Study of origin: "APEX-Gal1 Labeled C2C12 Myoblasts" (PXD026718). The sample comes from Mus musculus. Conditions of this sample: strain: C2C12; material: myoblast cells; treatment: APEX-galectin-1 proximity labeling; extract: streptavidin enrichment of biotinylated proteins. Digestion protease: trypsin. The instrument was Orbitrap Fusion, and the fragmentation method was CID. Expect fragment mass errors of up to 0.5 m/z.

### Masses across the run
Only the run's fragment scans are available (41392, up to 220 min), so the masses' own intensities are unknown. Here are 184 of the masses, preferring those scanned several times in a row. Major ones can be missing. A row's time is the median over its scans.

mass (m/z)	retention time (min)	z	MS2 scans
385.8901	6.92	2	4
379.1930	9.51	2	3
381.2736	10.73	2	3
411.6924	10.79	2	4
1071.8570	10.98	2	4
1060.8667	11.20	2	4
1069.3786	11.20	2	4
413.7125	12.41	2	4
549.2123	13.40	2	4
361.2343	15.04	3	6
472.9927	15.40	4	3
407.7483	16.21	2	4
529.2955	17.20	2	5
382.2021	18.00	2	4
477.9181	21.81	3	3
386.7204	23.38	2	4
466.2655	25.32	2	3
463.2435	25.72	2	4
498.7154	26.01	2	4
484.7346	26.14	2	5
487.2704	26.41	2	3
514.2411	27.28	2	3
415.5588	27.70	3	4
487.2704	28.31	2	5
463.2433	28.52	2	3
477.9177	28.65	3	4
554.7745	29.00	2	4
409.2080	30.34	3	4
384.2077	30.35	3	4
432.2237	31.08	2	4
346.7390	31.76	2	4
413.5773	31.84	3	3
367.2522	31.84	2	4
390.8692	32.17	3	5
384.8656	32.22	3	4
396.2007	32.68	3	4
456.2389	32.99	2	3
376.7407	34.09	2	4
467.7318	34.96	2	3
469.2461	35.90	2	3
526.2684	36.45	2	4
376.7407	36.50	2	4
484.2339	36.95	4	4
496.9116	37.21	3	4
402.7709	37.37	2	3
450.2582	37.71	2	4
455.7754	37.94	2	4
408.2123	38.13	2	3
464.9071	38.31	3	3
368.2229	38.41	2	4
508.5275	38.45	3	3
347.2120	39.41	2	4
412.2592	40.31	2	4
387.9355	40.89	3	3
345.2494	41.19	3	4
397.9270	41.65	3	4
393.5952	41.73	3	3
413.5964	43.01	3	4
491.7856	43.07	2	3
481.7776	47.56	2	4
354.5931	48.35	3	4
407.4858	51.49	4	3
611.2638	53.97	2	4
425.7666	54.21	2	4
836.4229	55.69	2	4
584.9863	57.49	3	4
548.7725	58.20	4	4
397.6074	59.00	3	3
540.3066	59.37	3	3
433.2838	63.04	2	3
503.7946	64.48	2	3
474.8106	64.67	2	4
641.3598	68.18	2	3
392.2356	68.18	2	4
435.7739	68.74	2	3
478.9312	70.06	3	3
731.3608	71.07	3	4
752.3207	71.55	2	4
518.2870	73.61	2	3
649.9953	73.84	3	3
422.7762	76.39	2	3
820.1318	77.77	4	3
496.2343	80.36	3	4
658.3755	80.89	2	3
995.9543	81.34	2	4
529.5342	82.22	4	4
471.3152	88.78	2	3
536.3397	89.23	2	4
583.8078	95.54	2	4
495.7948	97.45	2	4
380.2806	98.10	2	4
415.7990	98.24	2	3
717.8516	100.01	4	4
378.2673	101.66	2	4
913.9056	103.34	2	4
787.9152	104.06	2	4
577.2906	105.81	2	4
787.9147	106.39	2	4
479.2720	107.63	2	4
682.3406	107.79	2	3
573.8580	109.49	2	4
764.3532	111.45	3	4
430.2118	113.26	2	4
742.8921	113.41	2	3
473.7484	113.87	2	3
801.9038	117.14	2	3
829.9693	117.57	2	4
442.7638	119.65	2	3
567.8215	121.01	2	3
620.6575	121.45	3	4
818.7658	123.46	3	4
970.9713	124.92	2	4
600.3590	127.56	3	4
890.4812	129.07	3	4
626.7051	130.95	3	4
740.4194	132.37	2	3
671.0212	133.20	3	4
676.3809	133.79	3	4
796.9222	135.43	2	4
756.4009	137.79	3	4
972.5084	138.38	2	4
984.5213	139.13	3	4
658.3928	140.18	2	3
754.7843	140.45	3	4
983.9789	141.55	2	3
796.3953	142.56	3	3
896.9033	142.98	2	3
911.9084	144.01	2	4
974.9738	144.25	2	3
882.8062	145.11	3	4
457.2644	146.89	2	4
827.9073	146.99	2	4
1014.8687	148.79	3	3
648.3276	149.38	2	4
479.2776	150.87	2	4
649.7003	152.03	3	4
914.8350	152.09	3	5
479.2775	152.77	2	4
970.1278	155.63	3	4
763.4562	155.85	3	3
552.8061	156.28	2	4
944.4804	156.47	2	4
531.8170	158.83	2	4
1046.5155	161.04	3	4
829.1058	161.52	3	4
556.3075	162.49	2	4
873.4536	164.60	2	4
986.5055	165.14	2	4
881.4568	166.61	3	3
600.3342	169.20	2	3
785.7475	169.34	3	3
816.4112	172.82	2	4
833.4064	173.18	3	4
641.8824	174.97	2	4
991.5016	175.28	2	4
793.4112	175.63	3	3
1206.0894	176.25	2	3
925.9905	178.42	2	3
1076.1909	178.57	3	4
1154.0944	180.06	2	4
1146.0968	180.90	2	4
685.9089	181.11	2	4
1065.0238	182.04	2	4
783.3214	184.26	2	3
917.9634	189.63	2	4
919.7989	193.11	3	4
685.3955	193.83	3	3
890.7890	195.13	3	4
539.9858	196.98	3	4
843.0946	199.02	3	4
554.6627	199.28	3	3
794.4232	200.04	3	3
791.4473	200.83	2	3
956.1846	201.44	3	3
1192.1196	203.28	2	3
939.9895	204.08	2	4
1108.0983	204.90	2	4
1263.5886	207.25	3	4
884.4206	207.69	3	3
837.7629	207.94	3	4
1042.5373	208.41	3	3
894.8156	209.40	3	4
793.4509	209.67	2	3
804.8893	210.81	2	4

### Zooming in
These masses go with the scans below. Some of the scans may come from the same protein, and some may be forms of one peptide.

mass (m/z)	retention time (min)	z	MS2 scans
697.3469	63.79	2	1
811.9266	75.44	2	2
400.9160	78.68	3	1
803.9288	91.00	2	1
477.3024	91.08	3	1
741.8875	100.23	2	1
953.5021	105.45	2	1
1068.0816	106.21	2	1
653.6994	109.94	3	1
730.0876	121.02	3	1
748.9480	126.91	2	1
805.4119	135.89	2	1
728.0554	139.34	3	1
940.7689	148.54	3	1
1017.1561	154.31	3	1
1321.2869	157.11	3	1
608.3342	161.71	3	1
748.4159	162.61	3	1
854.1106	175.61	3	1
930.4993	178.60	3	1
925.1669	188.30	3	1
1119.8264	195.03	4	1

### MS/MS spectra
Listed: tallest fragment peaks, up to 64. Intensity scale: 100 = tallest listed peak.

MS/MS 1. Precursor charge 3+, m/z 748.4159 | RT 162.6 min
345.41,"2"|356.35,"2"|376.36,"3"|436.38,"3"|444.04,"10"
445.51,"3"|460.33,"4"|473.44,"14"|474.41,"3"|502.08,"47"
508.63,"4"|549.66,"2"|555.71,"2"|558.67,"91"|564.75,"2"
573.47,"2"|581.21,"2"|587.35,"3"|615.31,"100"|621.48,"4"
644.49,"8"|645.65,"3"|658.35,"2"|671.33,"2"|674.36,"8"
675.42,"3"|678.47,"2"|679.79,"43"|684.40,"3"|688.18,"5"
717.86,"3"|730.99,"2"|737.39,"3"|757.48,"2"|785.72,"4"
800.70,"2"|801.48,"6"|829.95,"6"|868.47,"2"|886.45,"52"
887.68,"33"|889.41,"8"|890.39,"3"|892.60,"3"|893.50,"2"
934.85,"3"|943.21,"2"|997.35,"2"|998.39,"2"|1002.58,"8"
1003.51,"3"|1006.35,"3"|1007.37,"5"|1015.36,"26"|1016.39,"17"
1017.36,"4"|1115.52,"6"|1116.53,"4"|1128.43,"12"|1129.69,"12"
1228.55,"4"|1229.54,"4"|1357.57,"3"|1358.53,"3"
Fragment matches:
mz,ion
688.18,y6+
886.45,y8+
444.04,y8++
1015.36,y9+
1128.43,y10+
564.75,y10++
621.48,y11++
674.36,b4+
889.41,b6+
1002.58,b7+
1115.52,b8+
1228.55,b9+
615.31,b9++
1357.57,b10+
679.79,b10++
675.42,b4+ M+1
890.39,b6+ M+1
1003.51,b7+ M+1
1016.39,y9+ M+1
1116.53,b8+ M+1
1229.54,b9+ M+1
1358.53,b10+ M+1
Putative peptide: [TMT6plex]-ETTISQLLIEPTDLDIGR
Probability correct: 99%
From: Kin of IRRE-like protein 1 (Kirrel1, Q80W68)

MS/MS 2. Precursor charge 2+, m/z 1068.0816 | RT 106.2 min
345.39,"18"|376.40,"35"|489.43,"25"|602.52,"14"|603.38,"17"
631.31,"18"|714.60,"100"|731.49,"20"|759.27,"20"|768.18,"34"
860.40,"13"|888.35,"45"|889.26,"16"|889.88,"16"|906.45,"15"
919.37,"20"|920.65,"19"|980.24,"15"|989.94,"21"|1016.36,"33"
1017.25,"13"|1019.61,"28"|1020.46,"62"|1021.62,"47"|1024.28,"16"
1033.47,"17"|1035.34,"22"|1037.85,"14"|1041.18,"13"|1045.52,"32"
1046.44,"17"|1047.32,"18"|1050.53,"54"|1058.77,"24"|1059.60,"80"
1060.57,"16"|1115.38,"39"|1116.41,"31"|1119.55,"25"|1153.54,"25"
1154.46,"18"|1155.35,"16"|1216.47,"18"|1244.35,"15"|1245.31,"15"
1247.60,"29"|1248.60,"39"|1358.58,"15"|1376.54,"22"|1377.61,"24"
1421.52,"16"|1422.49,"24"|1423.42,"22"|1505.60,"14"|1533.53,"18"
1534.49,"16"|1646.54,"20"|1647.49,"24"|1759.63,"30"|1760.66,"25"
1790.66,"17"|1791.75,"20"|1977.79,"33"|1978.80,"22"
Fragment matches:
mz,ion
489.43,y2+
602.52,y3+
731.49,y4+
919.37,y6+
1020.46,y7+
1119.55,y8+
1247.60,y10+
631.31,b4+
759.27,b5+
888.35,b6+
1016.36,b8+
1115.38,b9+
1216.47,b10+
1533.53,b13+
1646.54,b14+
1759.63,b15+
1358.58,y11-H2O+
860.40,a6+
1505.60,a13+
1376.54,y11+ or a12+
1058.77,prec-H2O++
889.26,b6+ M+1
1017.25,b8+ M+1
1021.62,y7+ M+1
1116.41,b9+ M+1
1534.49,b13+ M+1
1647.49,b14+ M+1
1760.66,b15+ M+1
Putative peptide: [TMT6plex]-DGTQQEGAVTSTELLK[TMT6plex]
Probability correct: 99%
From: Kin of IRRE-like protein 1 (Kirrel1, Q80W68)

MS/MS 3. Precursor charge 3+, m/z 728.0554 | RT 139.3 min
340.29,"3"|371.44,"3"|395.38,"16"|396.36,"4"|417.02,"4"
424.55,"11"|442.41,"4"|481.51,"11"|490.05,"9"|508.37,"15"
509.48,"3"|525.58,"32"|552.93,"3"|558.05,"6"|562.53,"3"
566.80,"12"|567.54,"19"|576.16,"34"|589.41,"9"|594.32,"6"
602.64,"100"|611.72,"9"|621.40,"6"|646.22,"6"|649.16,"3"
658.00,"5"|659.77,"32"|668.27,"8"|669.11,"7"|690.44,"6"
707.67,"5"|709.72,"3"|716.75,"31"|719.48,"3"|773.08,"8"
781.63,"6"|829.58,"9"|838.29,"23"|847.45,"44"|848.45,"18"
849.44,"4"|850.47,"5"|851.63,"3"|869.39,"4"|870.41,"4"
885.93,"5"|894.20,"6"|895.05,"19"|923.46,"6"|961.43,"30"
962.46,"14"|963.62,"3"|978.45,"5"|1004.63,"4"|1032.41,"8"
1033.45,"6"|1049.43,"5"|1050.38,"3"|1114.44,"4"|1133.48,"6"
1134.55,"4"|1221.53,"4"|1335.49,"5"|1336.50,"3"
Fragment matches:
mz,ion
395.38,y3+
508.37,y4+
621.40,y5+
847.45,y7+
961.43,y8+
481.51,y8++
1032.41,y9+
567.54,y10++
442.41,b2+
589.41,b3+
690.44,b4+
850.47,b5+
978.45,b6+
1049.43,b7+
525.58,b7++
576.16,b8++
1221.53,b9+
611.72,b9++
716.75,b11++
781.63,b12++
838.29,b13++
1004.63,b16++
566.80,b8-H2O++
659.77,b10-H2O++
424.55,y7++ or b2-H2O+
490.05,b6++ or y4-H2O+
602.64,y11++ or b9-H2O++
396.36,y3+ M+1
509.48,y4+ M+1
848.45,y7+ M+1
851.63,b5+ M+1
962.46,y8+ M+1
1033.45,y9+ M+1
1050.38,b7+ M+1
Putative peptide: [TMT6plex]-VIFTC[Carbamidomethyl]QATANPEILGYR
Probability correct: 99%
From: Kin of IRRE-like protein 1 (Kirrel1, Q80W68)

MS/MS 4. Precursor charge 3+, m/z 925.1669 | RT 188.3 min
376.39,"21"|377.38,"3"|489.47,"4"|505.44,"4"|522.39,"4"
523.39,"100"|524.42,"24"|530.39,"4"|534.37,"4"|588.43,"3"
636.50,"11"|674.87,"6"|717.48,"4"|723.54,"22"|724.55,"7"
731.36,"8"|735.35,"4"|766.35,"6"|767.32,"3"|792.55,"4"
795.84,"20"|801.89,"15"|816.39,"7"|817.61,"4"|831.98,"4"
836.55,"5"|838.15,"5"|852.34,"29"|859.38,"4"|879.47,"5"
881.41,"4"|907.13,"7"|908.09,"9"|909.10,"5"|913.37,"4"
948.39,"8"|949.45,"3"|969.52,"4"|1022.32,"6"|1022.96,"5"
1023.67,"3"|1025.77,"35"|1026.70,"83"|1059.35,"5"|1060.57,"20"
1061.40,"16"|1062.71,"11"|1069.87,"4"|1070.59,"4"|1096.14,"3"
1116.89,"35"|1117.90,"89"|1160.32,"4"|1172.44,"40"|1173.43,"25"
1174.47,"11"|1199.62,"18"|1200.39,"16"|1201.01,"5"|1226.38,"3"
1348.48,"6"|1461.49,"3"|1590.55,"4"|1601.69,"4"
Fragment matches:
mz,ion
376.39,y1+
523.39,y2+
636.50,y3+
723.54,y4+
836.55,y5+
801.89,y11++
489.47,b2+
717.48,b4+
816.39,b5+
969.52,b14++
1025.77,b15++
505.44,y2-H2O+
792.55,y11-H2O++
831.98,b12-H2O++
1060.57,b16-H2O++
1116.89,b17-H2O++
1199.62,b18++ or y18-H2O++
377.38,y1+ M+1
524.42,y2+ M+1
724.55,y4+ M+1
Putative peptide: [TMT6plex]-QMDLVNEIPFTYEQLSIFK[TMT6plex]
Probability correct: 99%
From: Mesothelin (Msln, Q61468)

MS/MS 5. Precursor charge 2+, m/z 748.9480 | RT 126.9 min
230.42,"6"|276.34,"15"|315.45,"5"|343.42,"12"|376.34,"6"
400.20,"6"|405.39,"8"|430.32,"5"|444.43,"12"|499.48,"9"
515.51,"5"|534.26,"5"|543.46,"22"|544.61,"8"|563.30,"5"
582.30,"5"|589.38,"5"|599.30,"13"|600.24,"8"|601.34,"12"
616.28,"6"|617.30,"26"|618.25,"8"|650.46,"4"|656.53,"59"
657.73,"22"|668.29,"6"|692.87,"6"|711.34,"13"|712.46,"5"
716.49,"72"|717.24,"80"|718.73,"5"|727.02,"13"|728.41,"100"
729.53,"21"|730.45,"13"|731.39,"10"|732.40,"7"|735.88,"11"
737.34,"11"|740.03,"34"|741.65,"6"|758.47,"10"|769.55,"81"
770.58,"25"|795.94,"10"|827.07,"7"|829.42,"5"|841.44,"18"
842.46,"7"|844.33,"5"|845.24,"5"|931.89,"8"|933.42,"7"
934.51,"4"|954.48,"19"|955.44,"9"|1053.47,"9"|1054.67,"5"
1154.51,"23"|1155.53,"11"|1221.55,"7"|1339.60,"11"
Fragment matches:
mz,ion
276.34,y2+
405.39,y3+
534.26,y4+
728.41,y6+
841.44,y7+
954.48,y8+
1053.47,y9+
1154.51,y10+
343.42,b1+
444.43,b2+
543.46,b3+
656.53,b4+
769.55,b5+
711.34,y6-NH3+
315.45,a1+
515.51,a3+
741.65,a5+
740.03,prec-H2O++
544.61,b3+ M+1
712.46,y6-NH3+ M+1
729.53,y6+ M+1
770.58,b5+ M+1
842.46,y7+ M+1
955.44,y8+ M+1
1155.53,y10+ M+1
Putative peptide: [TMT6plex]-LTVLIPPEETR
Probability correct: 99%
From: Kin of IRRE-like protein 1 (Kirrel1, Q80W68)

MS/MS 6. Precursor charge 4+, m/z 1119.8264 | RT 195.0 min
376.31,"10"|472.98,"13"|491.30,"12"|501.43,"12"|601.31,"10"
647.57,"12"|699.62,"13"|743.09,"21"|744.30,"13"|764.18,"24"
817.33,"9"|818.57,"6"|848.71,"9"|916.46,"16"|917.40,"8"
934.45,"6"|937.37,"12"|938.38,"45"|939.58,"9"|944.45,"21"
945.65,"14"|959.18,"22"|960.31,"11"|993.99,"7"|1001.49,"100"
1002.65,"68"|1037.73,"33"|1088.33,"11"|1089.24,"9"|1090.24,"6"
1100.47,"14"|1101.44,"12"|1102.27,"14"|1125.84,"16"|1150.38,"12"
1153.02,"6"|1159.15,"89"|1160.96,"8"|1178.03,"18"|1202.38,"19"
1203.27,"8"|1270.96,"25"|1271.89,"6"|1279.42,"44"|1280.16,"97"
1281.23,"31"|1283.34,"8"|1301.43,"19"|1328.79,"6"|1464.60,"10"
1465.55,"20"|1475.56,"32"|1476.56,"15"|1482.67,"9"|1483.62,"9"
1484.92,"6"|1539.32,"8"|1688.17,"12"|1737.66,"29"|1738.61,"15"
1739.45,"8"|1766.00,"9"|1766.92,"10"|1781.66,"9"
Fragment matches:
mz,ion
376.31,y1+
491.30,y2+
944.45,y6+
472.98,y6++
1001.49,y7+
501.43,y7++
1100.47,y8+
959.18,y15++
1781.66,b14+
1279.42,b21++
1688.17,b28++
1737.66,b29++
1766.00,b30++
1178.03,b19-NH3++ or b19-H2O++
1464.60,b25++ or y24++
945.65,y6+ M+1
1002.65,y7+ M+1
1101.44,y8+ M+1
Putative peptide: [TMT6plex]-ALGDIPLSYLC[Carbamidomethyl]DFSPQDLHSVPSSVM[Oxidation]WLVGPQDLDK[TMT6plex] isolated at M+2
Probability correct: 80%
From: Mesothelin (Msln, Q61468), if the peptide is right

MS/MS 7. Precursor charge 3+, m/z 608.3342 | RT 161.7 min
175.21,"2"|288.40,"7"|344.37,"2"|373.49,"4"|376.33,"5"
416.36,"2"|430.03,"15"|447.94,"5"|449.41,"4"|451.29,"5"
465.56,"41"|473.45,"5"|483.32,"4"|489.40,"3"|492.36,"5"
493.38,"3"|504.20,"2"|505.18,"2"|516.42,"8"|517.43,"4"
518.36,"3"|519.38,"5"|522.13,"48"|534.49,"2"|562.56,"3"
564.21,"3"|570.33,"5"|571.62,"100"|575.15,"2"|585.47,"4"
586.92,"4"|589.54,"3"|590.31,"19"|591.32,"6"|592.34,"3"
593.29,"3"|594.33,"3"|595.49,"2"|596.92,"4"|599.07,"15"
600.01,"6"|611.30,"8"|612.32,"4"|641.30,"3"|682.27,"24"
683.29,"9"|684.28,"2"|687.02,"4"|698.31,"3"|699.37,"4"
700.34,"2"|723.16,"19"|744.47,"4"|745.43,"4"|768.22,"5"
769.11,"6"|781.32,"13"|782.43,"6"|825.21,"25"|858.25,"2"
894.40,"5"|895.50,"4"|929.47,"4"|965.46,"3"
Fragment matches:
mz,ion
175.21,y1+
451.29,y3+
611.30,y4+
682.27,y5+
781.32,y6+
894.40,y7+
965.46,y8+
483.32,y8++
745.43,b5+
430.03,b6++
929.47,b7+
465.56,b7++
522.13,b8++
571.62,b9++
825.21,b13++
723.16,y13-H2O++ or y13-NH3++
612.32,y4+ M+1
683.29,y5+ M+1
782.43,y6+ M+1
895.50,y7+ M+1
Putative peptide: [TMT6plex]-MNAQAIALVAC[Carbamidomethyl]YLR
Probability correct: 99%
From: Mesothelin (Msln, Q61468)

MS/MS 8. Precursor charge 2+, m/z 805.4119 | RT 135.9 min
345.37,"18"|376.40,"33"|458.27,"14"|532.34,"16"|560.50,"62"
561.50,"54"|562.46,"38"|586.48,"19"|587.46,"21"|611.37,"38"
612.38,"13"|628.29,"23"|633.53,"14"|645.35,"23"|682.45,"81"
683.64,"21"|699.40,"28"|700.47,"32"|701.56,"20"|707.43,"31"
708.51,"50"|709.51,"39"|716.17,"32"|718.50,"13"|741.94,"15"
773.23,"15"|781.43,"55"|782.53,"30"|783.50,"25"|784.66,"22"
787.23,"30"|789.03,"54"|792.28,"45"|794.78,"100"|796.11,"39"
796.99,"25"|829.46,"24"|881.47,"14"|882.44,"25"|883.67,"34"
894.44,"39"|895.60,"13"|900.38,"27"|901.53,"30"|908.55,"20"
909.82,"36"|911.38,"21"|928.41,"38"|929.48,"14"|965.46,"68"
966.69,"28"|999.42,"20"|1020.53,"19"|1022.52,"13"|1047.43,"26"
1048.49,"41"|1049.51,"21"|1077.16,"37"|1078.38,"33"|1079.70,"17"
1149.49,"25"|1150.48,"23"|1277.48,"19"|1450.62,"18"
Relative to scan 7, this peptide measures about 213.17 Da lighter. Recurring here: that scan's y4+, y5+, y6+, y7+ and y8+. Shifted by that mass: scan 7's b5+ to 532.34, b7+ to 716.17.
Fragment matches:
mz,ion
611.37,y4+
682.45,y5+
781.43,y6+
894.44,y7+
965.46,y8+
1149.49,y10+
1277.48,y11+
532.34,b5+
645.35,b6+
716.17,b7+
829.46,b8+
928.41,b9+
999.42,b10+
628.29,b6-NH3+
699.40,b7-NH3+
911.38,b9-NH3+
796.11,prec-H2O++
612.38,y4+ M+1
683.64,y5+ M+1
782.53,y6+ M+1
895.60,y7+ M+1
929.48,b9+ M+1
Putative peptide: M[Oxidation]NAQAIALVAC[Carbamidomethyl]YLR
Probability correct: 99%
From: Mesothelin (Msln, Q61468)

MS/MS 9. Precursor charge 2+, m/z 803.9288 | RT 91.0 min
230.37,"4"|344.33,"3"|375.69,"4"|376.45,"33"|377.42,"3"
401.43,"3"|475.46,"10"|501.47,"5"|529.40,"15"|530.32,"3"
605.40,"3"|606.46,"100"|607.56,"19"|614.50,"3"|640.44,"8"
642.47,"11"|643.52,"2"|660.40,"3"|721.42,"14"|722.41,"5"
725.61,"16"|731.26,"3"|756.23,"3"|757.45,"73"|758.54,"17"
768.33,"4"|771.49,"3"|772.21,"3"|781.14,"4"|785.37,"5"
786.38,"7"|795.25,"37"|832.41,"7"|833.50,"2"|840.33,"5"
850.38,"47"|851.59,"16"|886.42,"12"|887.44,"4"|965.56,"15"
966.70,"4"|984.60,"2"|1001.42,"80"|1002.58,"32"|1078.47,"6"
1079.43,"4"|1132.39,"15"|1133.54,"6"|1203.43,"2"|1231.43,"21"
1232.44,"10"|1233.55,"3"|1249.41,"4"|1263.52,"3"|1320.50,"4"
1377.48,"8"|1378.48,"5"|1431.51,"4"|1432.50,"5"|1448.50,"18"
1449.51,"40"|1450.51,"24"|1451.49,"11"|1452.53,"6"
Fragment matches:
mz,ion
376.45,y1+
475.46,y2+
606.46,y3+
721.42,y4+
850.38,y5+
965.56,y6+
1078.47,y7+
344.33,b2+
401.43,b3+
529.40,b4+
642.47,b5+
757.45,b6+
886.42,b7+
1001.42,b8+
1132.39,b9+
1231.43,b10+
832.41,y5-H2O+
984.60,b8-NH3+
501.47,a4+
614.50,a5+
795.25,prec-H2O++
377.42,y1+ M+1
530.32,b4+ M+1
607.56,y3+ M+1
643.52,b5+ M+1
722.41,y4+ M+1
758.54,b6+ M+1
887.44,b7+ M+1
966.70,y6+ M+1
1002.58,b8+ M+1
1079.43,y7+ M+1
1133.54,b9+ M+1
1232.44,b10+ M+1
Putative peptide: [TMT6plex]-GGGQLDEDMVK[TMT6plex]
Probability correct: 99%
From: Mesothelin (Msln, Q61468)

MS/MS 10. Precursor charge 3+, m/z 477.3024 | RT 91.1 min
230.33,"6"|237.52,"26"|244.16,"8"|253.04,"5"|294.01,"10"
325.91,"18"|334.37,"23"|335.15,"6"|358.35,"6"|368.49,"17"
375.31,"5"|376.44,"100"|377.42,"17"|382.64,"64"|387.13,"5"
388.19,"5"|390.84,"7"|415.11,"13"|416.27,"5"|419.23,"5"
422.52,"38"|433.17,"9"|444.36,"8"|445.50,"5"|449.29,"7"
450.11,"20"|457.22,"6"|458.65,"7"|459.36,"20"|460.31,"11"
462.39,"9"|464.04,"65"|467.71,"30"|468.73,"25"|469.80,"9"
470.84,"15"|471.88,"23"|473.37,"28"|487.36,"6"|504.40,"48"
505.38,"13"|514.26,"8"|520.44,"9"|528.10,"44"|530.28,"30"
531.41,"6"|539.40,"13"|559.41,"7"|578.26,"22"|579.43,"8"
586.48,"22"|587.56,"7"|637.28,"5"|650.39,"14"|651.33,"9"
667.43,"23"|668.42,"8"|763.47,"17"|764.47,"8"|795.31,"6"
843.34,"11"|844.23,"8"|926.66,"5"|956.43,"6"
Fragment matches:
mz,ion
376.44,y1+
504.40,y2+
667.43,y3+
334.37,y3++
390.84,y4++
325.91,b4++
763.47,b5+
382.64,b5++
926.66,b6+
464.04,b6++
528.10,b7++
358.35,y1-H2O+
487.36,y2-NH3+
462.39,b2-H2O+
650.39,b4+ or y3-NH3+
377.42,y1+ M+1
505.38,y2+ M+1
668.42,y3+ M+1
764.47,b5+ M+1
Putative peptide: [TMT6plex]-HLGLLYQK[TMT6plex]
Probability correct: 90%
From: Mesothelin (Msln, Q61468)

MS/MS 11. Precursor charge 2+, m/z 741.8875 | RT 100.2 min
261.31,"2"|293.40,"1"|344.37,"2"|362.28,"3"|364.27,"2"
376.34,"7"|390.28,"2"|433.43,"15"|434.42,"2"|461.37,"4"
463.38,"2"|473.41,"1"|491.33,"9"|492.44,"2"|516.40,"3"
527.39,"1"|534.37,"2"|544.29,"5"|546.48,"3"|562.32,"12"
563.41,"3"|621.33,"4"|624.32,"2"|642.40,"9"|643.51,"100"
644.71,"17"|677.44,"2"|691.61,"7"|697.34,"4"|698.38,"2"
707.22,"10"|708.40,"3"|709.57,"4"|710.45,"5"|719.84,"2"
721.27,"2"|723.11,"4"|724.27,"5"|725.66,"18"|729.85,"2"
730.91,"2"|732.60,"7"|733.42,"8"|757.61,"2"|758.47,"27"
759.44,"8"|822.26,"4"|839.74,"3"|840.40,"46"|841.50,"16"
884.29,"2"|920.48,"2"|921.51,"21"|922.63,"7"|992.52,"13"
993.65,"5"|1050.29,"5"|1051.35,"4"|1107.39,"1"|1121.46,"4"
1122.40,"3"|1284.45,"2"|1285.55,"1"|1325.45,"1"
Fragment matches:
mz,ion
376.34,y1+
433.43,y2+
546.48,y3+
643.51,y4+
758.47,y5+
921.51,y6+
461.37,y6++
992.52,y7+
1121.46,y8+
691.61,y10++
362.28,b3+
491.33,b4+
562.32,b5+
725.66,b6+
840.40,b7+
544.29,b5-H2O+
707.22,b6-H2O+
822.26,b7-H2O+
697.34,a6+
434.42,y2+ M+1
492.44,b4+ M+1
563.41,b5+ M+1
644.71,y4+ M+1
708.40,b6-H2O+ M+1
759.44,y5+ M+1
841.50,b7+ M+1
922.63,y6+ M+1
993.65,y7+ M+1
1122.40,y8+ M+1
Putative peptide: TPYEAYDPIGK[TMT6plex]
Probability correct: 99%
From: Kin of IRRE-like protein 1 (Kirrel1, Q80W68)

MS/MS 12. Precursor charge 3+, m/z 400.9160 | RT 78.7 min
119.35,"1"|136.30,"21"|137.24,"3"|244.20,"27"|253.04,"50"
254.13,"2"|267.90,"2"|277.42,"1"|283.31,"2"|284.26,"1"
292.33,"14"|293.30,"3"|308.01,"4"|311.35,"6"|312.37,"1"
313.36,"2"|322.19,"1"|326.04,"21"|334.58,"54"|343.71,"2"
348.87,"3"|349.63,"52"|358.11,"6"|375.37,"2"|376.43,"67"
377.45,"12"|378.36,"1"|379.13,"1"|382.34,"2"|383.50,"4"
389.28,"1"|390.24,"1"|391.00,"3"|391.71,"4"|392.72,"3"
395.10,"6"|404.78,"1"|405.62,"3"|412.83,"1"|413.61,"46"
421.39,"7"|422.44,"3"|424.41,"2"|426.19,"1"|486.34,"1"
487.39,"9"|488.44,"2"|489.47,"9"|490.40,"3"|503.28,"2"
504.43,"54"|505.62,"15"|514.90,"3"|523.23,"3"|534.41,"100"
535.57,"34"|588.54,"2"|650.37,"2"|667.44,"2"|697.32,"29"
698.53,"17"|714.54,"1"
Against scan 10, this peptide measures about 229.16 Da lighter. The peaks in common include scan 10's y1+, y2+, y3++ and y4++. Moved by the same mass, divided by the ion's charge: that scan's b5+ to 534.41, b6+ to 697.32, b6++ to 349.63, b7++ to 413.61.
Fragment matches:
mz,ion
376.43,y1+
504.43,y2+
253.04,y2++
334.58,y3++
391.00,y4++
421.39,b4+
534.41,b5+
697.32,b6+
349.63,b6++
413.61,b7++
487.39,y2-NH3+
395.10,prec-H2O+++
136.30,imm Y
377.45,y1+ M+1
422.44,b4+ M+1
488.44,y2-NH3+ M+1
505.62,y2+ M+1
535.57,b5+ M+1
Putative peptide: HLGLLYQK[TMT6plex]
Probability correct: 85%
From: Mesothelin (Msln, Q61468)

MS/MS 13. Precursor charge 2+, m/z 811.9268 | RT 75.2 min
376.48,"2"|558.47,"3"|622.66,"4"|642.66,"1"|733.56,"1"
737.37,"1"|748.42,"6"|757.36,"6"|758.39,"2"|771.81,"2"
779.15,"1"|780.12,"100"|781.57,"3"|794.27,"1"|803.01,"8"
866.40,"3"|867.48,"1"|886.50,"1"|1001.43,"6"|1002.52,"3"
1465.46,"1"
Against scan 9, the neutral mass is about 16.00 Da heavier. The peaks in common include scan 9's b6+, b7+, b8+ and y1+. Shifted by that mass: that scan's y3+ to 622.66, y4+ to 737.37, y5+ to 866.40.
Fragment matches:
mz,ion
376.48,y1+
622.66,y3+
737.37,y4+
866.40,y5+
757.36,b6+
886.50,b7+
1001.43,b8+
803.01,prec-H2O++
758.39,b6+ M+1
867.48,y5+ M+1
1002.52,b8+ M+1
Putative peptide: [TMT6plex]-GGGQLDEDM[Oxidation]VK[TMT6plex]
Probability correct: 99%
From: Mesothelin (Msln, Q61468)

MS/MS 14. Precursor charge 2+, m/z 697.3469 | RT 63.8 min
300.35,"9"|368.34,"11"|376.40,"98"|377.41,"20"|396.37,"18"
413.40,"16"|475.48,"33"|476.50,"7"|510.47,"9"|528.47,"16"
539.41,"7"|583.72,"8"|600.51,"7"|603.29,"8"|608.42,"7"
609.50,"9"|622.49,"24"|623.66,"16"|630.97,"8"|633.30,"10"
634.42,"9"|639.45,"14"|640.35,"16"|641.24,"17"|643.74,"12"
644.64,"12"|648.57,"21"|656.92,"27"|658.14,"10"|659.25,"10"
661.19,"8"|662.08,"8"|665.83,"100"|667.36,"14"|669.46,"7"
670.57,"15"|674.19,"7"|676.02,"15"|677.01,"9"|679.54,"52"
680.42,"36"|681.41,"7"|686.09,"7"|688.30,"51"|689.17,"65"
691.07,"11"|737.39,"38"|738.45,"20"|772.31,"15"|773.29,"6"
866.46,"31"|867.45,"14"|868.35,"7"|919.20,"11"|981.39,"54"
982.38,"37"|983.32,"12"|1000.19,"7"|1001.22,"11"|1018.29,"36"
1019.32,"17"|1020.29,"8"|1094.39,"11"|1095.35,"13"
Against scan 13, this peptide measures about 229.16 Da lighter. Recurring here: that scan's y1+, y3+, y4+ and y5+. Shifted by that mass: that scan's b6+ to 528.47, b8+ to 772.31.
Fragment matches:
mz,ion
376.40,y1+
475.48,y2+
622.49,y3+
737.39,y4+
866.46,y5+
981.39,y6+
300.35,b4+
413.40,b5+
528.47,b6+
772.31,b8+
919.20,b9+
1018.29,b10+
639.45,b7-H2O+
640.35,b7-NH3+ or y9++
688.30,prec-H2O++
377.41,y1+ M+1
476.50,y2+ M+1
738.45,y4+ M+1
773.29,b8+ M+1
867.45,y5+ M+1
982.38,y6+ M+1
1019.32,b10+ M+1
Putative peptide: GGGQLDEDM[Oxidation]VK[TMT6plex]
Probability correct: 99%
From: Mesothelin (Msln, Q61468)

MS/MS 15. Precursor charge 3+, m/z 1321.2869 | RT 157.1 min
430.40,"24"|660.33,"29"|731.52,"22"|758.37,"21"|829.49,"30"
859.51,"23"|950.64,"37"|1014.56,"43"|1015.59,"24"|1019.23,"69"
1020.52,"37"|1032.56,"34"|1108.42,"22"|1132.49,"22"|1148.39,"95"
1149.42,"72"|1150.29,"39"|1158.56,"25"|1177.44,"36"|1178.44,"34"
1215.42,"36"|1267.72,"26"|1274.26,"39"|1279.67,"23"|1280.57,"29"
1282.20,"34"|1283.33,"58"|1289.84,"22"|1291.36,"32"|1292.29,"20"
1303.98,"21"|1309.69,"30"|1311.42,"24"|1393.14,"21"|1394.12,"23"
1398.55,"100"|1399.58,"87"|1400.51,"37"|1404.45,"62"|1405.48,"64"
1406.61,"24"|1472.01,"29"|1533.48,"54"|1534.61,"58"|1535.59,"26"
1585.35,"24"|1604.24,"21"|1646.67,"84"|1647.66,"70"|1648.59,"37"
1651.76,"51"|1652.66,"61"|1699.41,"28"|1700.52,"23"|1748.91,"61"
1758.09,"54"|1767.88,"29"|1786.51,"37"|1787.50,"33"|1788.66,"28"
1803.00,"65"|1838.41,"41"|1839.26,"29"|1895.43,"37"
Fragment matches:
mz,ion
660.33,y6+
859.51,y8+
1019.23,y9+
1148.39,y10+
1311.42,y11+
1398.55,y12+
1699.41,y15+
1786.51,y16+
950.64,y17++
1108.42,y20++
1158.56,y21++
1215.42,y22++
1279.67,y23++
1393.14,y25++
1767.88,y33++
758.37,b6+
829.49,b7+
1177.44,b10+
1291.36,b11+
1404.45,b12+
1533.48,b13+
1646.67,b14+
1132.49,b20++
1282.20,b23++
1472.01,b26++
1651.76,b29++
430.40,y8++ or y4+
1014.56,y18++ or b9+
1149.42,y10+ M+1
1292.29,b11+ M+1
1399.58,y12+ M+1
1405.48,b12+ M+1
1534.61,b13+ M+1
1647.66,b14+ M+1
1700.52,y15+ M+1
1787.50,y16+ M+1
Putative peptide: [TMT6plex]-VVGSADAGQYNLEITDAELSDDASYEC[Carbamidomethyl]QATEAALR
Probability correct: 99%
From: Kin of IRRE-like protein 1 (Kirrel1, Q80W68)

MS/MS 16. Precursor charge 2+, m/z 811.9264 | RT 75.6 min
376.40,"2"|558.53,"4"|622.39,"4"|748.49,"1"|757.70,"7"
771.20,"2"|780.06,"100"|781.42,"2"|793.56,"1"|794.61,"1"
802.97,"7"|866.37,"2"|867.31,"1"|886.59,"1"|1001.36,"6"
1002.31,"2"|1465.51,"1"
The same precursor as scan 13 and at about the same time. The peaks in common include that scan's b6+, b7+, b8+, y1+, y3+ and y5+.
Fragment matches:
mz,ion
376.40,y1+
622.39,y3+
866.37,y5+
757.70,b6+
886.59,b7+
1001.36,b8+
802.97,prec-H2O++
867.31,y5+ M+1
1002.31,b8+ M+1
Putative peptide: [TMT6plex]-GGGQLDEDM[Oxidation]VK[TMT6plex]
Probability correct: 90%
From: Mesothelin (Msln, Q61468)

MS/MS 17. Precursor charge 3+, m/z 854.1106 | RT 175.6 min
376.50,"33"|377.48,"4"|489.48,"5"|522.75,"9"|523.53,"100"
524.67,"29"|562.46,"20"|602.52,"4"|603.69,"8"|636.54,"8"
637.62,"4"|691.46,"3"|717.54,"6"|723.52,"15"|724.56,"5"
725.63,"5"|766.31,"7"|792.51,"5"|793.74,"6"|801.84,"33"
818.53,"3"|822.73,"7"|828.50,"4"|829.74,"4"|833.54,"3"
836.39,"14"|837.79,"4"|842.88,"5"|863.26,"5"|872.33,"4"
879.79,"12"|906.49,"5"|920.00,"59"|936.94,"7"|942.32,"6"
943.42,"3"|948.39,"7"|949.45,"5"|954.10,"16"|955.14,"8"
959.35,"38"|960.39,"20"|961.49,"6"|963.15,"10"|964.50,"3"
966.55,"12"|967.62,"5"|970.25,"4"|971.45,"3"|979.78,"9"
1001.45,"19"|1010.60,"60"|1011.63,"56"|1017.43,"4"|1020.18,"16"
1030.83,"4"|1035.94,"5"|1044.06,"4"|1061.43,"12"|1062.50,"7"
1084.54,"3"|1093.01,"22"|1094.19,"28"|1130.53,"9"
Against scan 4, this peptide measures about 213.17 Da lighter. Recurring here: scan 4's y1+, y2+, y3+, y4+, y5+ and y11++.
Fragment matches:
mz,ion
376.50,y1+
523.53,y2+
636.54,y3+
723.52,y4+
836.39,y5+
801.84,y11++
979.78,y14++
717.54,b6+
959.35,b8+
602.52,b10++
963.15,b16++
1093.01,b18++
828.50,b7-H2O+
954.10,b16-H2O++
1010.60,b17-H2O++
377.48,y1+ M+1
524.67,y2+ M+1
637.62,y3+ M+1
724.56,y4+ M+1
960.39,b8+ M+1
Putative peptide: QM[Oxidation]DLVNEIPFTYEQLSIFK[TMT6plex]
Probability correct: 99%
From: Mesothelin (Msln, Q61468)

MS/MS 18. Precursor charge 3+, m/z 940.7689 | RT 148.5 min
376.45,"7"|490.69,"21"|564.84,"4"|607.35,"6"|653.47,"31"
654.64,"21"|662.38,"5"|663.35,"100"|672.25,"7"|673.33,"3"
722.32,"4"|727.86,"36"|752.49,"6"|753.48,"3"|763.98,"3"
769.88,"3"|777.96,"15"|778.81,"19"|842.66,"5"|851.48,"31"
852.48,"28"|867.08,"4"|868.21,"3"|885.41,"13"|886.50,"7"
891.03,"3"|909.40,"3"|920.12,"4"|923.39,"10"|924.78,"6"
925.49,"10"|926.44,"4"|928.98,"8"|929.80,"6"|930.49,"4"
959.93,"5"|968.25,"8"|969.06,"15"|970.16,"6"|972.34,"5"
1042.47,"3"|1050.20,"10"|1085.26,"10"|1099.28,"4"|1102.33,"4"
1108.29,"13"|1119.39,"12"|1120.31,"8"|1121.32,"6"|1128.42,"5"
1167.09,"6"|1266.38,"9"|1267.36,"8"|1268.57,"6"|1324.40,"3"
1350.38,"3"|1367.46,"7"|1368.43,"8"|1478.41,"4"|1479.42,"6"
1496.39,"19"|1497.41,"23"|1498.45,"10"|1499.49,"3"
Fragment matches:
mz,ion
376.45,y1+
653.47,y3+
752.49,y4+
1128.42,y7+
564.84,y7++
727.86,y10++
777.96,y11++
851.48,y12++
968.25,y14++
1050.20,y15++
607.35,b5+
722.32,b6+
885.41,b7+
972.34,b8+
1119.39,b9+
1266.38,b10+
1367.46,b11+
1496.39,b12+
753.48,y4+ M+1
886.50,b7+ M+1
1120.31,b9+ M+1
1267.36,b10+ M+1
Putative peptide: YETNVDYSFFTEPVSC[Carbamidomethyl]EVYNK[TMT6plex]
Probability correct: 99%
From: Kin of IRRE-like protein 1 (Kirrel1, Q80W68)

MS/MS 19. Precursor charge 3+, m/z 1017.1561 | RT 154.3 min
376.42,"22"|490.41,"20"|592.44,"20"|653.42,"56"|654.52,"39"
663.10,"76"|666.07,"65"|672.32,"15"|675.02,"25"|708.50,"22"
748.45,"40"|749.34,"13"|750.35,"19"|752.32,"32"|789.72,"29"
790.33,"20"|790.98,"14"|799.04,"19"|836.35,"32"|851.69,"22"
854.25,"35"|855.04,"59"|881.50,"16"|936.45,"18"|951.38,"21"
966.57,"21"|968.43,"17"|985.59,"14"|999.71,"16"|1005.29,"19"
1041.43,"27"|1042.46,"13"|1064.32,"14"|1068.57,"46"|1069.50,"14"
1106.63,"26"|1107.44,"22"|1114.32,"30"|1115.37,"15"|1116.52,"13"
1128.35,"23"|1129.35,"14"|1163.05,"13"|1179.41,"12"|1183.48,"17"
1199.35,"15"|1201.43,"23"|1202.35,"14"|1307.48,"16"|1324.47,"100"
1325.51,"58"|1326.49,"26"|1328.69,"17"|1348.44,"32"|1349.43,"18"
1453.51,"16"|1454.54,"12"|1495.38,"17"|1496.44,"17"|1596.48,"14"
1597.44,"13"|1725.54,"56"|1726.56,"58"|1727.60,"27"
Compared with scan 18, the neutral mass is about 229.16 Da heavier. Shared peaks include scan 18's y3+, y4+, y7+, y12++ and y14++. Moved by the same mass: scan 18's b5+ to 836.35, b6+ to 951.38, b7+ to 1114.32, b8+ to 1201.43, b9+ to 1348.44.
Fragment matches:
mz,ion
490.41,y2+
653.42,y3+
752.32,y4+
881.50,y5+
1041.43,y6+
1128.35,y7+
1324.47,y9+
663.10,y9++
1453.51,y10+
851.69,y12++
968.43,y14++
836.35,b5+
951.38,b6+
1114.32,b7+
1201.43,b8+
1348.44,b9+
1495.38,b10+
748.45,b10++
1596.48,b11+
799.04,b11++
1725.54,b12+
1005.29,b15++
1199.35,b18++
1307.48,y9-NH3+
1183.48,b8-H2O+
789.72,b11-H2O++
854.25,b12-H2O++
1328.69,b20-H2O++ or y20++
1042.46,y6+ M+1
1115.37,b7+ M+1
1129.35,y7+ M+1
1202.35,b8+ M+1
1325.51,y9+ M+1
1349.43,b9+ M+1
1454.54,y10+ M+1
1496.44,b10+ M+1
1597.44,b11+ M+1
1726.56,b12+ M+1
Putative peptide: [TMT6plex]-YETNVDYSFFTEPVSC[Carbamidomethyl]EVYNK[TMT6plex]
Probability correct: 99%
From: Kin of IRRE-like protein 1 (Kirrel1, Q80W68)

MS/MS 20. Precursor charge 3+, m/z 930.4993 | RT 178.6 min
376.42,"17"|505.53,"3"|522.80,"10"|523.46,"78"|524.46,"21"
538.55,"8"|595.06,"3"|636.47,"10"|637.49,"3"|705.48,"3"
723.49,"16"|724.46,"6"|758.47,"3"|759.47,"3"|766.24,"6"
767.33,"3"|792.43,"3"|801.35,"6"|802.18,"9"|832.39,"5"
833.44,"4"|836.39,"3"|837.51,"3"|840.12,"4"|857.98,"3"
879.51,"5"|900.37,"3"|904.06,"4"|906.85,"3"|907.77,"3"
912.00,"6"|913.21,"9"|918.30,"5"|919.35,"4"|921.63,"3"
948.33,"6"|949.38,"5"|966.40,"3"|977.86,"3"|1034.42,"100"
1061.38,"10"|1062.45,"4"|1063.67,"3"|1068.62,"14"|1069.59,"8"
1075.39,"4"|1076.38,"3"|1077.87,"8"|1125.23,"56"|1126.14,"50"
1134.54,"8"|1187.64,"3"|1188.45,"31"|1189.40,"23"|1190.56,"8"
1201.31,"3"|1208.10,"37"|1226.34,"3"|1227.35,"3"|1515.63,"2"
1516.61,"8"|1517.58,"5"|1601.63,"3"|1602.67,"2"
Against scan 17, the neutral mass is about 229.17 Da heavier. Recurring here: that scan's y1+, y2+, y3+ and y4+. Shifted by that mass: that scan's b8+ to 1188.45.
Fragment matches:
mz,ion
376.42,y1+
523.46,y2+
636.47,y3+
723.49,y4+
857.98,y12++
832.39,b5+
1188.45,b8+
1034.42,b15++
1208.10,b18++
758.47,b11-H2O++
1068.62,b16-H2O++
1125.23,b17-H2O++
524.46,y2+ M+1
637.49,y3+ M+1
724.46,y4+ M+1
1189.40,b8+ M+1
Putative peptide: [TMT6plex]-QM[Oxidation]DLVNEIPFTYEQLSIFK[TMT6plex]
Probability correct: 99%
From: Mesothelin (Msln, Q61468)

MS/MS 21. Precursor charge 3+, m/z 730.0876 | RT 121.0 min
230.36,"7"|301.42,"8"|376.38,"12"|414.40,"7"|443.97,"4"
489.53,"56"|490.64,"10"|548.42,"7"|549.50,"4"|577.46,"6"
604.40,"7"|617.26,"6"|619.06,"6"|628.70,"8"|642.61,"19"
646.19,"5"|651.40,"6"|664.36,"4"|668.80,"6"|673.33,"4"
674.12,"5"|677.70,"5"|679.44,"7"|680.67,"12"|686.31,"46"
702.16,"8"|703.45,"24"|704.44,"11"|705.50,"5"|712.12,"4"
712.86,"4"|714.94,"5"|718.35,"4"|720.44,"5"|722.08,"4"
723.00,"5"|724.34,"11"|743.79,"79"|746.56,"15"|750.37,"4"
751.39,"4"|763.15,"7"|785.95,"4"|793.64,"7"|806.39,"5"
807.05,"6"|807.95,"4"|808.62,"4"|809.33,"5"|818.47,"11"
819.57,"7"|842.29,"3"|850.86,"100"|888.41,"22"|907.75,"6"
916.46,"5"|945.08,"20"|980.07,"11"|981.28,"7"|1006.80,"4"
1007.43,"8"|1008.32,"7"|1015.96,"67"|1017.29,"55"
Fragment matches:
mz,ion
376.38,y1+
489.53,y2+
604.40,y3+
703.45,y4+
818.47,y5+
763.15,y9++
888.41,y11++
301.42,b1+
414.40,b2+
577.46,b3+
664.36,b4+
628.70,b7++
686.31,b8++
743.79,b9++
850.86,b11++
724.34,prec-H2O+++
490.64,y2+ M+1
704.44,y4+ M+1
819.57,y5+ M+1
Putative peptide: [TMT6plex]-AIYSSFK[TMT6plex]DDVDLK[TMT6plex]
Probability correct: 99%
From: Kin of IRRE-like protein 1 (Kirrel1, Q80W68)

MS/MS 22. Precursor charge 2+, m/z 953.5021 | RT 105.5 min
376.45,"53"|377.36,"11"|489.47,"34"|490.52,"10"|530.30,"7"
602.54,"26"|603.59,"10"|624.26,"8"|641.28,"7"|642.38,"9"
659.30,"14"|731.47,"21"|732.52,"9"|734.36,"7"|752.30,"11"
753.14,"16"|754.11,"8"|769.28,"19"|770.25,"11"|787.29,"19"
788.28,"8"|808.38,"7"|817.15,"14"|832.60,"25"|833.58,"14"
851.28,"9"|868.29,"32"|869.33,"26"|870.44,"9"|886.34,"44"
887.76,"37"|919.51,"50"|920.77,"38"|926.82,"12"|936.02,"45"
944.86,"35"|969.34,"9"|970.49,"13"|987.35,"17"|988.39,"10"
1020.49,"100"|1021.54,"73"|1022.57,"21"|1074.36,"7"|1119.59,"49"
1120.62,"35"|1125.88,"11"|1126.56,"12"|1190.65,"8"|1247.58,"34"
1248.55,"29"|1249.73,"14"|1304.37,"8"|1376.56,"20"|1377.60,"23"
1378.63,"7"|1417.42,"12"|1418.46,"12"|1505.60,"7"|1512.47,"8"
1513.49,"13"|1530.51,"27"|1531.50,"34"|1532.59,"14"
Relative to scan 2, the neutral mass is about 229.16 Da lighter. The peaks in common include that scan's y2+, y3+, y4+, y6+, y7+, y8+ and y10+. Moved by the same mass: that scan's b5+ to 530.30, b6+ to 659.30, b8+ to 787.29, b9+ to 886.34, b10+ to 987.35.
Fragment matches:
mz,ion
376.45,y1+
489.47,y2+
602.54,y3+
731.47,y4+
832.60,y5+
919.51,y6+
1020.49,y7+
1119.59,y8+
1190.65,y9+
1247.58,y10+
624.26,y10++
1376.56,y11+
753.14,y12++
817.15,y13++
530.30,b5+
659.30,b6+
787.29,b8+
886.34,b9+
987.35,b10+
1074.36,b11+
1304.37,b13+
1417.42,b14+
1530.51,b15+
641.28,b6-H2O+
642.38,b6-NH3+
769.28,b8-H2O+
868.29,b9-H2O+
969.34,b10-H2O+
970.49,b10-NH3+
944.86,prec-H2O++
377.36,y1+ M+1
490.52,y2+ M+1
603.59,y3+ M+1
732.52,y4+ M+1
788.28,b8+ M+1
833.58,y5+ M+1
988.39,b10+ M+1
1021.54,y7+ M+1
1120.62,y8+ M+1
1248.55,y10+ M+1
1418.46,b14+ M+1
Putative peptide: DGTQQEGAVTSTELLK[TMT6plex]
Probability correct: 99%
From: Kin of IRRE-like protein 1 (Kirrel1, Q80W68)

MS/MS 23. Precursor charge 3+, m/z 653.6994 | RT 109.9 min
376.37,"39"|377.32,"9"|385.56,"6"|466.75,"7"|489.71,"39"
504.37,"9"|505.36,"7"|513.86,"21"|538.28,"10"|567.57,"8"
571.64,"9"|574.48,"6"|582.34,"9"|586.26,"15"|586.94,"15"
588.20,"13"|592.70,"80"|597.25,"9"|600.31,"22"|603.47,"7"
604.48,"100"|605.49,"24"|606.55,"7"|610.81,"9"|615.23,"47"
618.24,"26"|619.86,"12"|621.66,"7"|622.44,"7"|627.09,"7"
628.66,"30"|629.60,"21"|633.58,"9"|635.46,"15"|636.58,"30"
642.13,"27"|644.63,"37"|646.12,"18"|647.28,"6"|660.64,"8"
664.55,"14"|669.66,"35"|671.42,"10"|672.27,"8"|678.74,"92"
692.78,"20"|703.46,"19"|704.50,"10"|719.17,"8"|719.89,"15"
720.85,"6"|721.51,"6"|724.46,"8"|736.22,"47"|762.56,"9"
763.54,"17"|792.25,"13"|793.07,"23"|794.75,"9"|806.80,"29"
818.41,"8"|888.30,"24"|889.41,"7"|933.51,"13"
Against scan 21, the neutral mass is about 229.16 Da lighter. Recurring here: that scan's y1+, y2+, y3+, y4+, y5+ and y11++. Moved by the same mass, divided by the ion's charge: scan 21's b7++ to 513.86, b8++ to 571.64, b11++ to 736.22.
Fragment matches:
mz,ion
376.37,y1+
489.71,y2+
604.48,y3+
703.46,y4+
818.41,y5+
933.51,y6+
646.12,y7++
719.89,y8++
806.80,y10++
888.30,y11++
592.70,y11+++
513.86,b7++
571.64,b8++
628.66,b9++
678.74,b10++
736.22,b11++
504.37,b5-H2O+
669.66,b10-H2O++ or b6+
377.32,y1+ M+1
605.49,y3+ M+1
704.50,y4+ M+1
Putative peptide: AIYSSFK[TMT6plex]DDVDLK[TMT6plex]
Probability correct: 99%
From: Kin of IRRE-like protein 1 (Kirrel1, Q80W68)

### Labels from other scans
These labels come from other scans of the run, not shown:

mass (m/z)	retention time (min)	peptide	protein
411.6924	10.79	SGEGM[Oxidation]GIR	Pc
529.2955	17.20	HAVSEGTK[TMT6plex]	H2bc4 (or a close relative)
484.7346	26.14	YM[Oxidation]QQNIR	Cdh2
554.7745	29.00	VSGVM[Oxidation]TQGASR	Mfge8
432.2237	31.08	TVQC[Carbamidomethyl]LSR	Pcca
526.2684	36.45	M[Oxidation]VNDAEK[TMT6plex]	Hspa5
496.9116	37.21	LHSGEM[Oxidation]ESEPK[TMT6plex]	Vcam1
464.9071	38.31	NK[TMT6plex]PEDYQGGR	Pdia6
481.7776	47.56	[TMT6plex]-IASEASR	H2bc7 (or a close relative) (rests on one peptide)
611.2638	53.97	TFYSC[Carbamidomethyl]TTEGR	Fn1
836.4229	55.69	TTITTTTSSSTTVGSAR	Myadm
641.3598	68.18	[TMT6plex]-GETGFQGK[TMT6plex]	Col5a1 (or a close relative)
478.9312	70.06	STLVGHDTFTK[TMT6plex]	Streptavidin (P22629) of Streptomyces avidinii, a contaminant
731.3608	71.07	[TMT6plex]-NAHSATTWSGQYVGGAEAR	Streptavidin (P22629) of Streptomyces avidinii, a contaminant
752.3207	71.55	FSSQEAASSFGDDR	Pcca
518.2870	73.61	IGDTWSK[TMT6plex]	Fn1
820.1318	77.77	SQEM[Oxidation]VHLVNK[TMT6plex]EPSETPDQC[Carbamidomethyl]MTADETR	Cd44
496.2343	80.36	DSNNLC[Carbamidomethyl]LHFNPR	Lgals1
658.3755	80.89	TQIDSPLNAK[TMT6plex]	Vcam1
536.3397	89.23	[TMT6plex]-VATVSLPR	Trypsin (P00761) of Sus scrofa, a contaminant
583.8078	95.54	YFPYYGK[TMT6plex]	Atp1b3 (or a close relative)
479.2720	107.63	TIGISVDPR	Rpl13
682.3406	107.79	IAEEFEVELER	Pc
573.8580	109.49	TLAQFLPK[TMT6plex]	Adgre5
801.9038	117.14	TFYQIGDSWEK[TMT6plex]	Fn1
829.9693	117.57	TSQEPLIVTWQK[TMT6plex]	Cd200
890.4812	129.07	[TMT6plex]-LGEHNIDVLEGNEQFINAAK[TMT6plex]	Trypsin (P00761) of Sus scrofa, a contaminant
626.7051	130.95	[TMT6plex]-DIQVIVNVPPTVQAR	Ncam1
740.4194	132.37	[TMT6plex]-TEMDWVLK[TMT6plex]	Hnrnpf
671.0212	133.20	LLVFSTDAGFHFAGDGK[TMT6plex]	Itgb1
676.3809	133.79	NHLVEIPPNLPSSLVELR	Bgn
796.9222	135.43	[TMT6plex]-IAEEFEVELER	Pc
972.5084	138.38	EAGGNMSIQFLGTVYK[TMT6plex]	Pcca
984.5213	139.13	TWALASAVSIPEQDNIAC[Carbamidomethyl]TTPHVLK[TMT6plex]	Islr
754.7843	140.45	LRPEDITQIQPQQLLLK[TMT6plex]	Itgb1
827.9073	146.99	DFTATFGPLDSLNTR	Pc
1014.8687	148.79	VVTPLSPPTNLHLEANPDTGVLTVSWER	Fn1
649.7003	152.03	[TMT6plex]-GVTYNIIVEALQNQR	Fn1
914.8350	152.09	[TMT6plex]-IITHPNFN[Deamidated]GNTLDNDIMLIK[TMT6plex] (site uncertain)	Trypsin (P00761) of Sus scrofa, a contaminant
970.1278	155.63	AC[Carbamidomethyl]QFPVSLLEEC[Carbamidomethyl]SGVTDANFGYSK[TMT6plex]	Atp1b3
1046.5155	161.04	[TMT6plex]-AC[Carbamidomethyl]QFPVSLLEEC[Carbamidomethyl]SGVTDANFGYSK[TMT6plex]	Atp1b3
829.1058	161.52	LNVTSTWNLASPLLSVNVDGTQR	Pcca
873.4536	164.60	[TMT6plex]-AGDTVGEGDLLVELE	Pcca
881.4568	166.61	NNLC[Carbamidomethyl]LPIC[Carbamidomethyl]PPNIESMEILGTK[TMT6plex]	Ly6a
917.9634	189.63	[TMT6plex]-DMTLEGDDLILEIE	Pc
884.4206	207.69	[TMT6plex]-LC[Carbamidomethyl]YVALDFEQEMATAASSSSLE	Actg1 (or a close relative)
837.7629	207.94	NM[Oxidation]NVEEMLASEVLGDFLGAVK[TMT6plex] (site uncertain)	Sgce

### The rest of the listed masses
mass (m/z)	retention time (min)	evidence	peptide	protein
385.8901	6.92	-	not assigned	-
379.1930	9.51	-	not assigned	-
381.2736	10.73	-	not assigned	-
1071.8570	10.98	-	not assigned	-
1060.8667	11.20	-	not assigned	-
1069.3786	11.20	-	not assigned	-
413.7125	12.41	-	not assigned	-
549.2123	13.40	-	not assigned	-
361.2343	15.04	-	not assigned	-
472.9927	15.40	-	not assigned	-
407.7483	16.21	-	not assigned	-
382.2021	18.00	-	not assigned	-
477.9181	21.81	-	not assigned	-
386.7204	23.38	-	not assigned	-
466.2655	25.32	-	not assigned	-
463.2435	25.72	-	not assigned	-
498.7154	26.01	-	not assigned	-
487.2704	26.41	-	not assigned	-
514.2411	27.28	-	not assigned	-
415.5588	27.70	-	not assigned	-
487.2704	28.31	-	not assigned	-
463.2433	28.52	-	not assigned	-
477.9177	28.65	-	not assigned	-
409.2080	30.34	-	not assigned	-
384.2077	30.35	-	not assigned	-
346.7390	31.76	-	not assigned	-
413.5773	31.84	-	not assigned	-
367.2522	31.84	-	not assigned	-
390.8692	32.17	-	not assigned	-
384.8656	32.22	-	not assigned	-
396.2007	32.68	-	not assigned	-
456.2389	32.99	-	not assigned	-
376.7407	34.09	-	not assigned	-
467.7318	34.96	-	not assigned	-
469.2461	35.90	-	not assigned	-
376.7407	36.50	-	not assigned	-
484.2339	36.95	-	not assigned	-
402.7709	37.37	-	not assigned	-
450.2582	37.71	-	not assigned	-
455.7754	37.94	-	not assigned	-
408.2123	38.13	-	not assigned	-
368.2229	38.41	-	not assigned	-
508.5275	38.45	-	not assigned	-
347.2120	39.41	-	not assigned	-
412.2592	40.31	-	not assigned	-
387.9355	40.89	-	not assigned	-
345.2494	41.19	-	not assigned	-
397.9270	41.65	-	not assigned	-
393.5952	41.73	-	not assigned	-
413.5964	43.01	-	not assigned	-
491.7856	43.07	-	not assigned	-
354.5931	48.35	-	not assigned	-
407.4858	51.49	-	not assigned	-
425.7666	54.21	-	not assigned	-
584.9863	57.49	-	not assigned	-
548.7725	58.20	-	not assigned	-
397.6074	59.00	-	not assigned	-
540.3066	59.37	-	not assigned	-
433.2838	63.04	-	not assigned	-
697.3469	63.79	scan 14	GGGQLDEDM[Oxidation]VK[TMT6plex]	Msln
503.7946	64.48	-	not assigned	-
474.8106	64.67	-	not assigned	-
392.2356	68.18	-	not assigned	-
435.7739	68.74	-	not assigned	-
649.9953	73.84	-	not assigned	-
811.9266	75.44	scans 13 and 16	[TMT6plex]-GGGQLDEDM[Oxidation]VK[TMT6plex]	Msln
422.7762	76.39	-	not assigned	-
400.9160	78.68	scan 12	HLGLLYQK[TMT6plex]	Msln
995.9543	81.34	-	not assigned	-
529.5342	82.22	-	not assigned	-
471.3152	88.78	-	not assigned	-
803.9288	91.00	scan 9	[TMT6plex]-GGGQLDEDMVK[TMT6plex]	Msln
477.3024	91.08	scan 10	[TMT6plex]-HLGLLYQK[TMT6plex]	Msln
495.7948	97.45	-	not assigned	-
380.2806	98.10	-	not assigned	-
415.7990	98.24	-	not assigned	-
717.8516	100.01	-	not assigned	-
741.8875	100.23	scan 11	TPYEAYDPIGK[TMT6plex]	Kirrel1
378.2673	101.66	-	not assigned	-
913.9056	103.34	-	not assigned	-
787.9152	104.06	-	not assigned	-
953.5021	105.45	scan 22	DGTQQEGAVTSTELLK[TMT6plex]	Kirrel1
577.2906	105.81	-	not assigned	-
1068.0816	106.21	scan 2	[TMT6plex]-DGTQQEGAVTSTELLK[TMT6plex]	Kirrel1
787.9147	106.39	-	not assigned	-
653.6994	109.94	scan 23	AIYSSFK[TMT6plex]DDVDLK[TMT6plex]	Kirrel1
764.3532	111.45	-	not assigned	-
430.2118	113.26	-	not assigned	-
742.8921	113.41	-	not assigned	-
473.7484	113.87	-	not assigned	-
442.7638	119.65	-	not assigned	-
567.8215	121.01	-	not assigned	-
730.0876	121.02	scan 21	[TMT6plex]-AIYSSFK[TMT6plex]DDVDLK[TMT6plex]	Kirrel1
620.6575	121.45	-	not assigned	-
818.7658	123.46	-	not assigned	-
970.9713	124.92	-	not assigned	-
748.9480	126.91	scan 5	[TMT6plex]-LTVLIPPEETR	Kirrel1
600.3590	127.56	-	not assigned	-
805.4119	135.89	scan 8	M[Oxidation]NAQAIALVAC[Carbamidomethyl]YLR	Msln
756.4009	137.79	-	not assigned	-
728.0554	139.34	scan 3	[TMT6plex]-VIFTC[Carbamidomethyl]QATANPEILGYR	Kirrel1
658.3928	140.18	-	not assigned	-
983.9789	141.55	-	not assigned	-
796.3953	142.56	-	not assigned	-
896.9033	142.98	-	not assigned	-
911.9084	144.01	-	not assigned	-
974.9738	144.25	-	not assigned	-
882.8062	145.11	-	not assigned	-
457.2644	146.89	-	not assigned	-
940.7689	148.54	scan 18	YETNVDYSFFTEPVSC[Carbamidomethyl]EVYNK[TMT6plex]	Kirrel1
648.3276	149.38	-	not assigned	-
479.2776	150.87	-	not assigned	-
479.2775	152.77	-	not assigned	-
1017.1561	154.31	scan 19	[TMT6plex]-YETNVDYSFFTEPVSC[Carbamidomethyl]EVYNK[TMT6plex]	Kirrel1
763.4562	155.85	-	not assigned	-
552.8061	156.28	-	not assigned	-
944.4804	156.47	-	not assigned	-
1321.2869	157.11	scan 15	[TMT6plex]-VVGSADAGQYNLEITDAELSDDASYEC[Carbamidomethyl]QATEAALR	Kirrel1
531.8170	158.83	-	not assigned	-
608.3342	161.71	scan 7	[TMT6plex]-MNAQAIALVAC[Carbamidomethyl]YLR	Msln
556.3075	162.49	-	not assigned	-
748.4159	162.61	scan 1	[TMT6plex]-ETTISQLLIEPTDLDIGR	Kirrel1
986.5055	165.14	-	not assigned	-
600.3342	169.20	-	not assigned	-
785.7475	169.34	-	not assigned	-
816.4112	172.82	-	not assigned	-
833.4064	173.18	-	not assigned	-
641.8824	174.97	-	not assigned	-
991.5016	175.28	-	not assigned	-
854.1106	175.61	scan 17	QM[Oxidation]DLVNEIPFTYEQLSIFK[TMT6plex]	Msln
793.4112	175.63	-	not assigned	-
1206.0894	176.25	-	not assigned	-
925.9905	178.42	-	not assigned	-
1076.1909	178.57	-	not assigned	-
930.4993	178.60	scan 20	[TMT6plex]-QM[Oxidation]DLVNEIPFTYEQLSIFK[TMT6plex]	Msln
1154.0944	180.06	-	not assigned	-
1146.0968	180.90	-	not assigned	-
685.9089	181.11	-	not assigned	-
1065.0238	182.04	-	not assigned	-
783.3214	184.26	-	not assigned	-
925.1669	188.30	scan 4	[TMT6plex]-QMDLVNEIPFTYEQLSIFK[TMT6plex]	Msln
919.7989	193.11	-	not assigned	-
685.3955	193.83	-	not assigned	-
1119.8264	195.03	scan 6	[TMT6plex]-ALGDIPLSYLC[Carbamidomethyl]DFSPQDLHSVPSSVM[Oxidation]WLVGPQDLDK[TMT6plex] isolated at M+2 (uncertain)	Msln, if the peptide is right
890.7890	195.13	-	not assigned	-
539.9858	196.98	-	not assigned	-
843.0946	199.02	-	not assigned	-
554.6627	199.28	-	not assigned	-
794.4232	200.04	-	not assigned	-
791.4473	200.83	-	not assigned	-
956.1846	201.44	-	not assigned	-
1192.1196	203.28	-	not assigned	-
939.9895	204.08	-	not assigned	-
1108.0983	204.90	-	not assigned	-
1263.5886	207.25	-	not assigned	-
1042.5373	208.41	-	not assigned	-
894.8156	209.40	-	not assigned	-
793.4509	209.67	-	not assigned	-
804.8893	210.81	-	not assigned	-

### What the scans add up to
- Scans 1, 2, 3, 5, 11, 15, 18, 19, 21, 22 and 23: 8 peptides of Kin of IRRE-like protein 1 (Kirrel1, Q80W68). These scans cover residues 106-140, 146-156, 191-206, 211-228, 272-288, 304-324, 602-614 and 751-761 of its 789 residues.
- Scans 4, 7, 8, 9, 10, 12, 13, 14, 16, 17 and 20: 4 peptides of Mesothelin (Msln, Q61468). These scans cover residues 337-355, 409-433 and 474-481 of its 625 residues. Scan 6 may belong here too.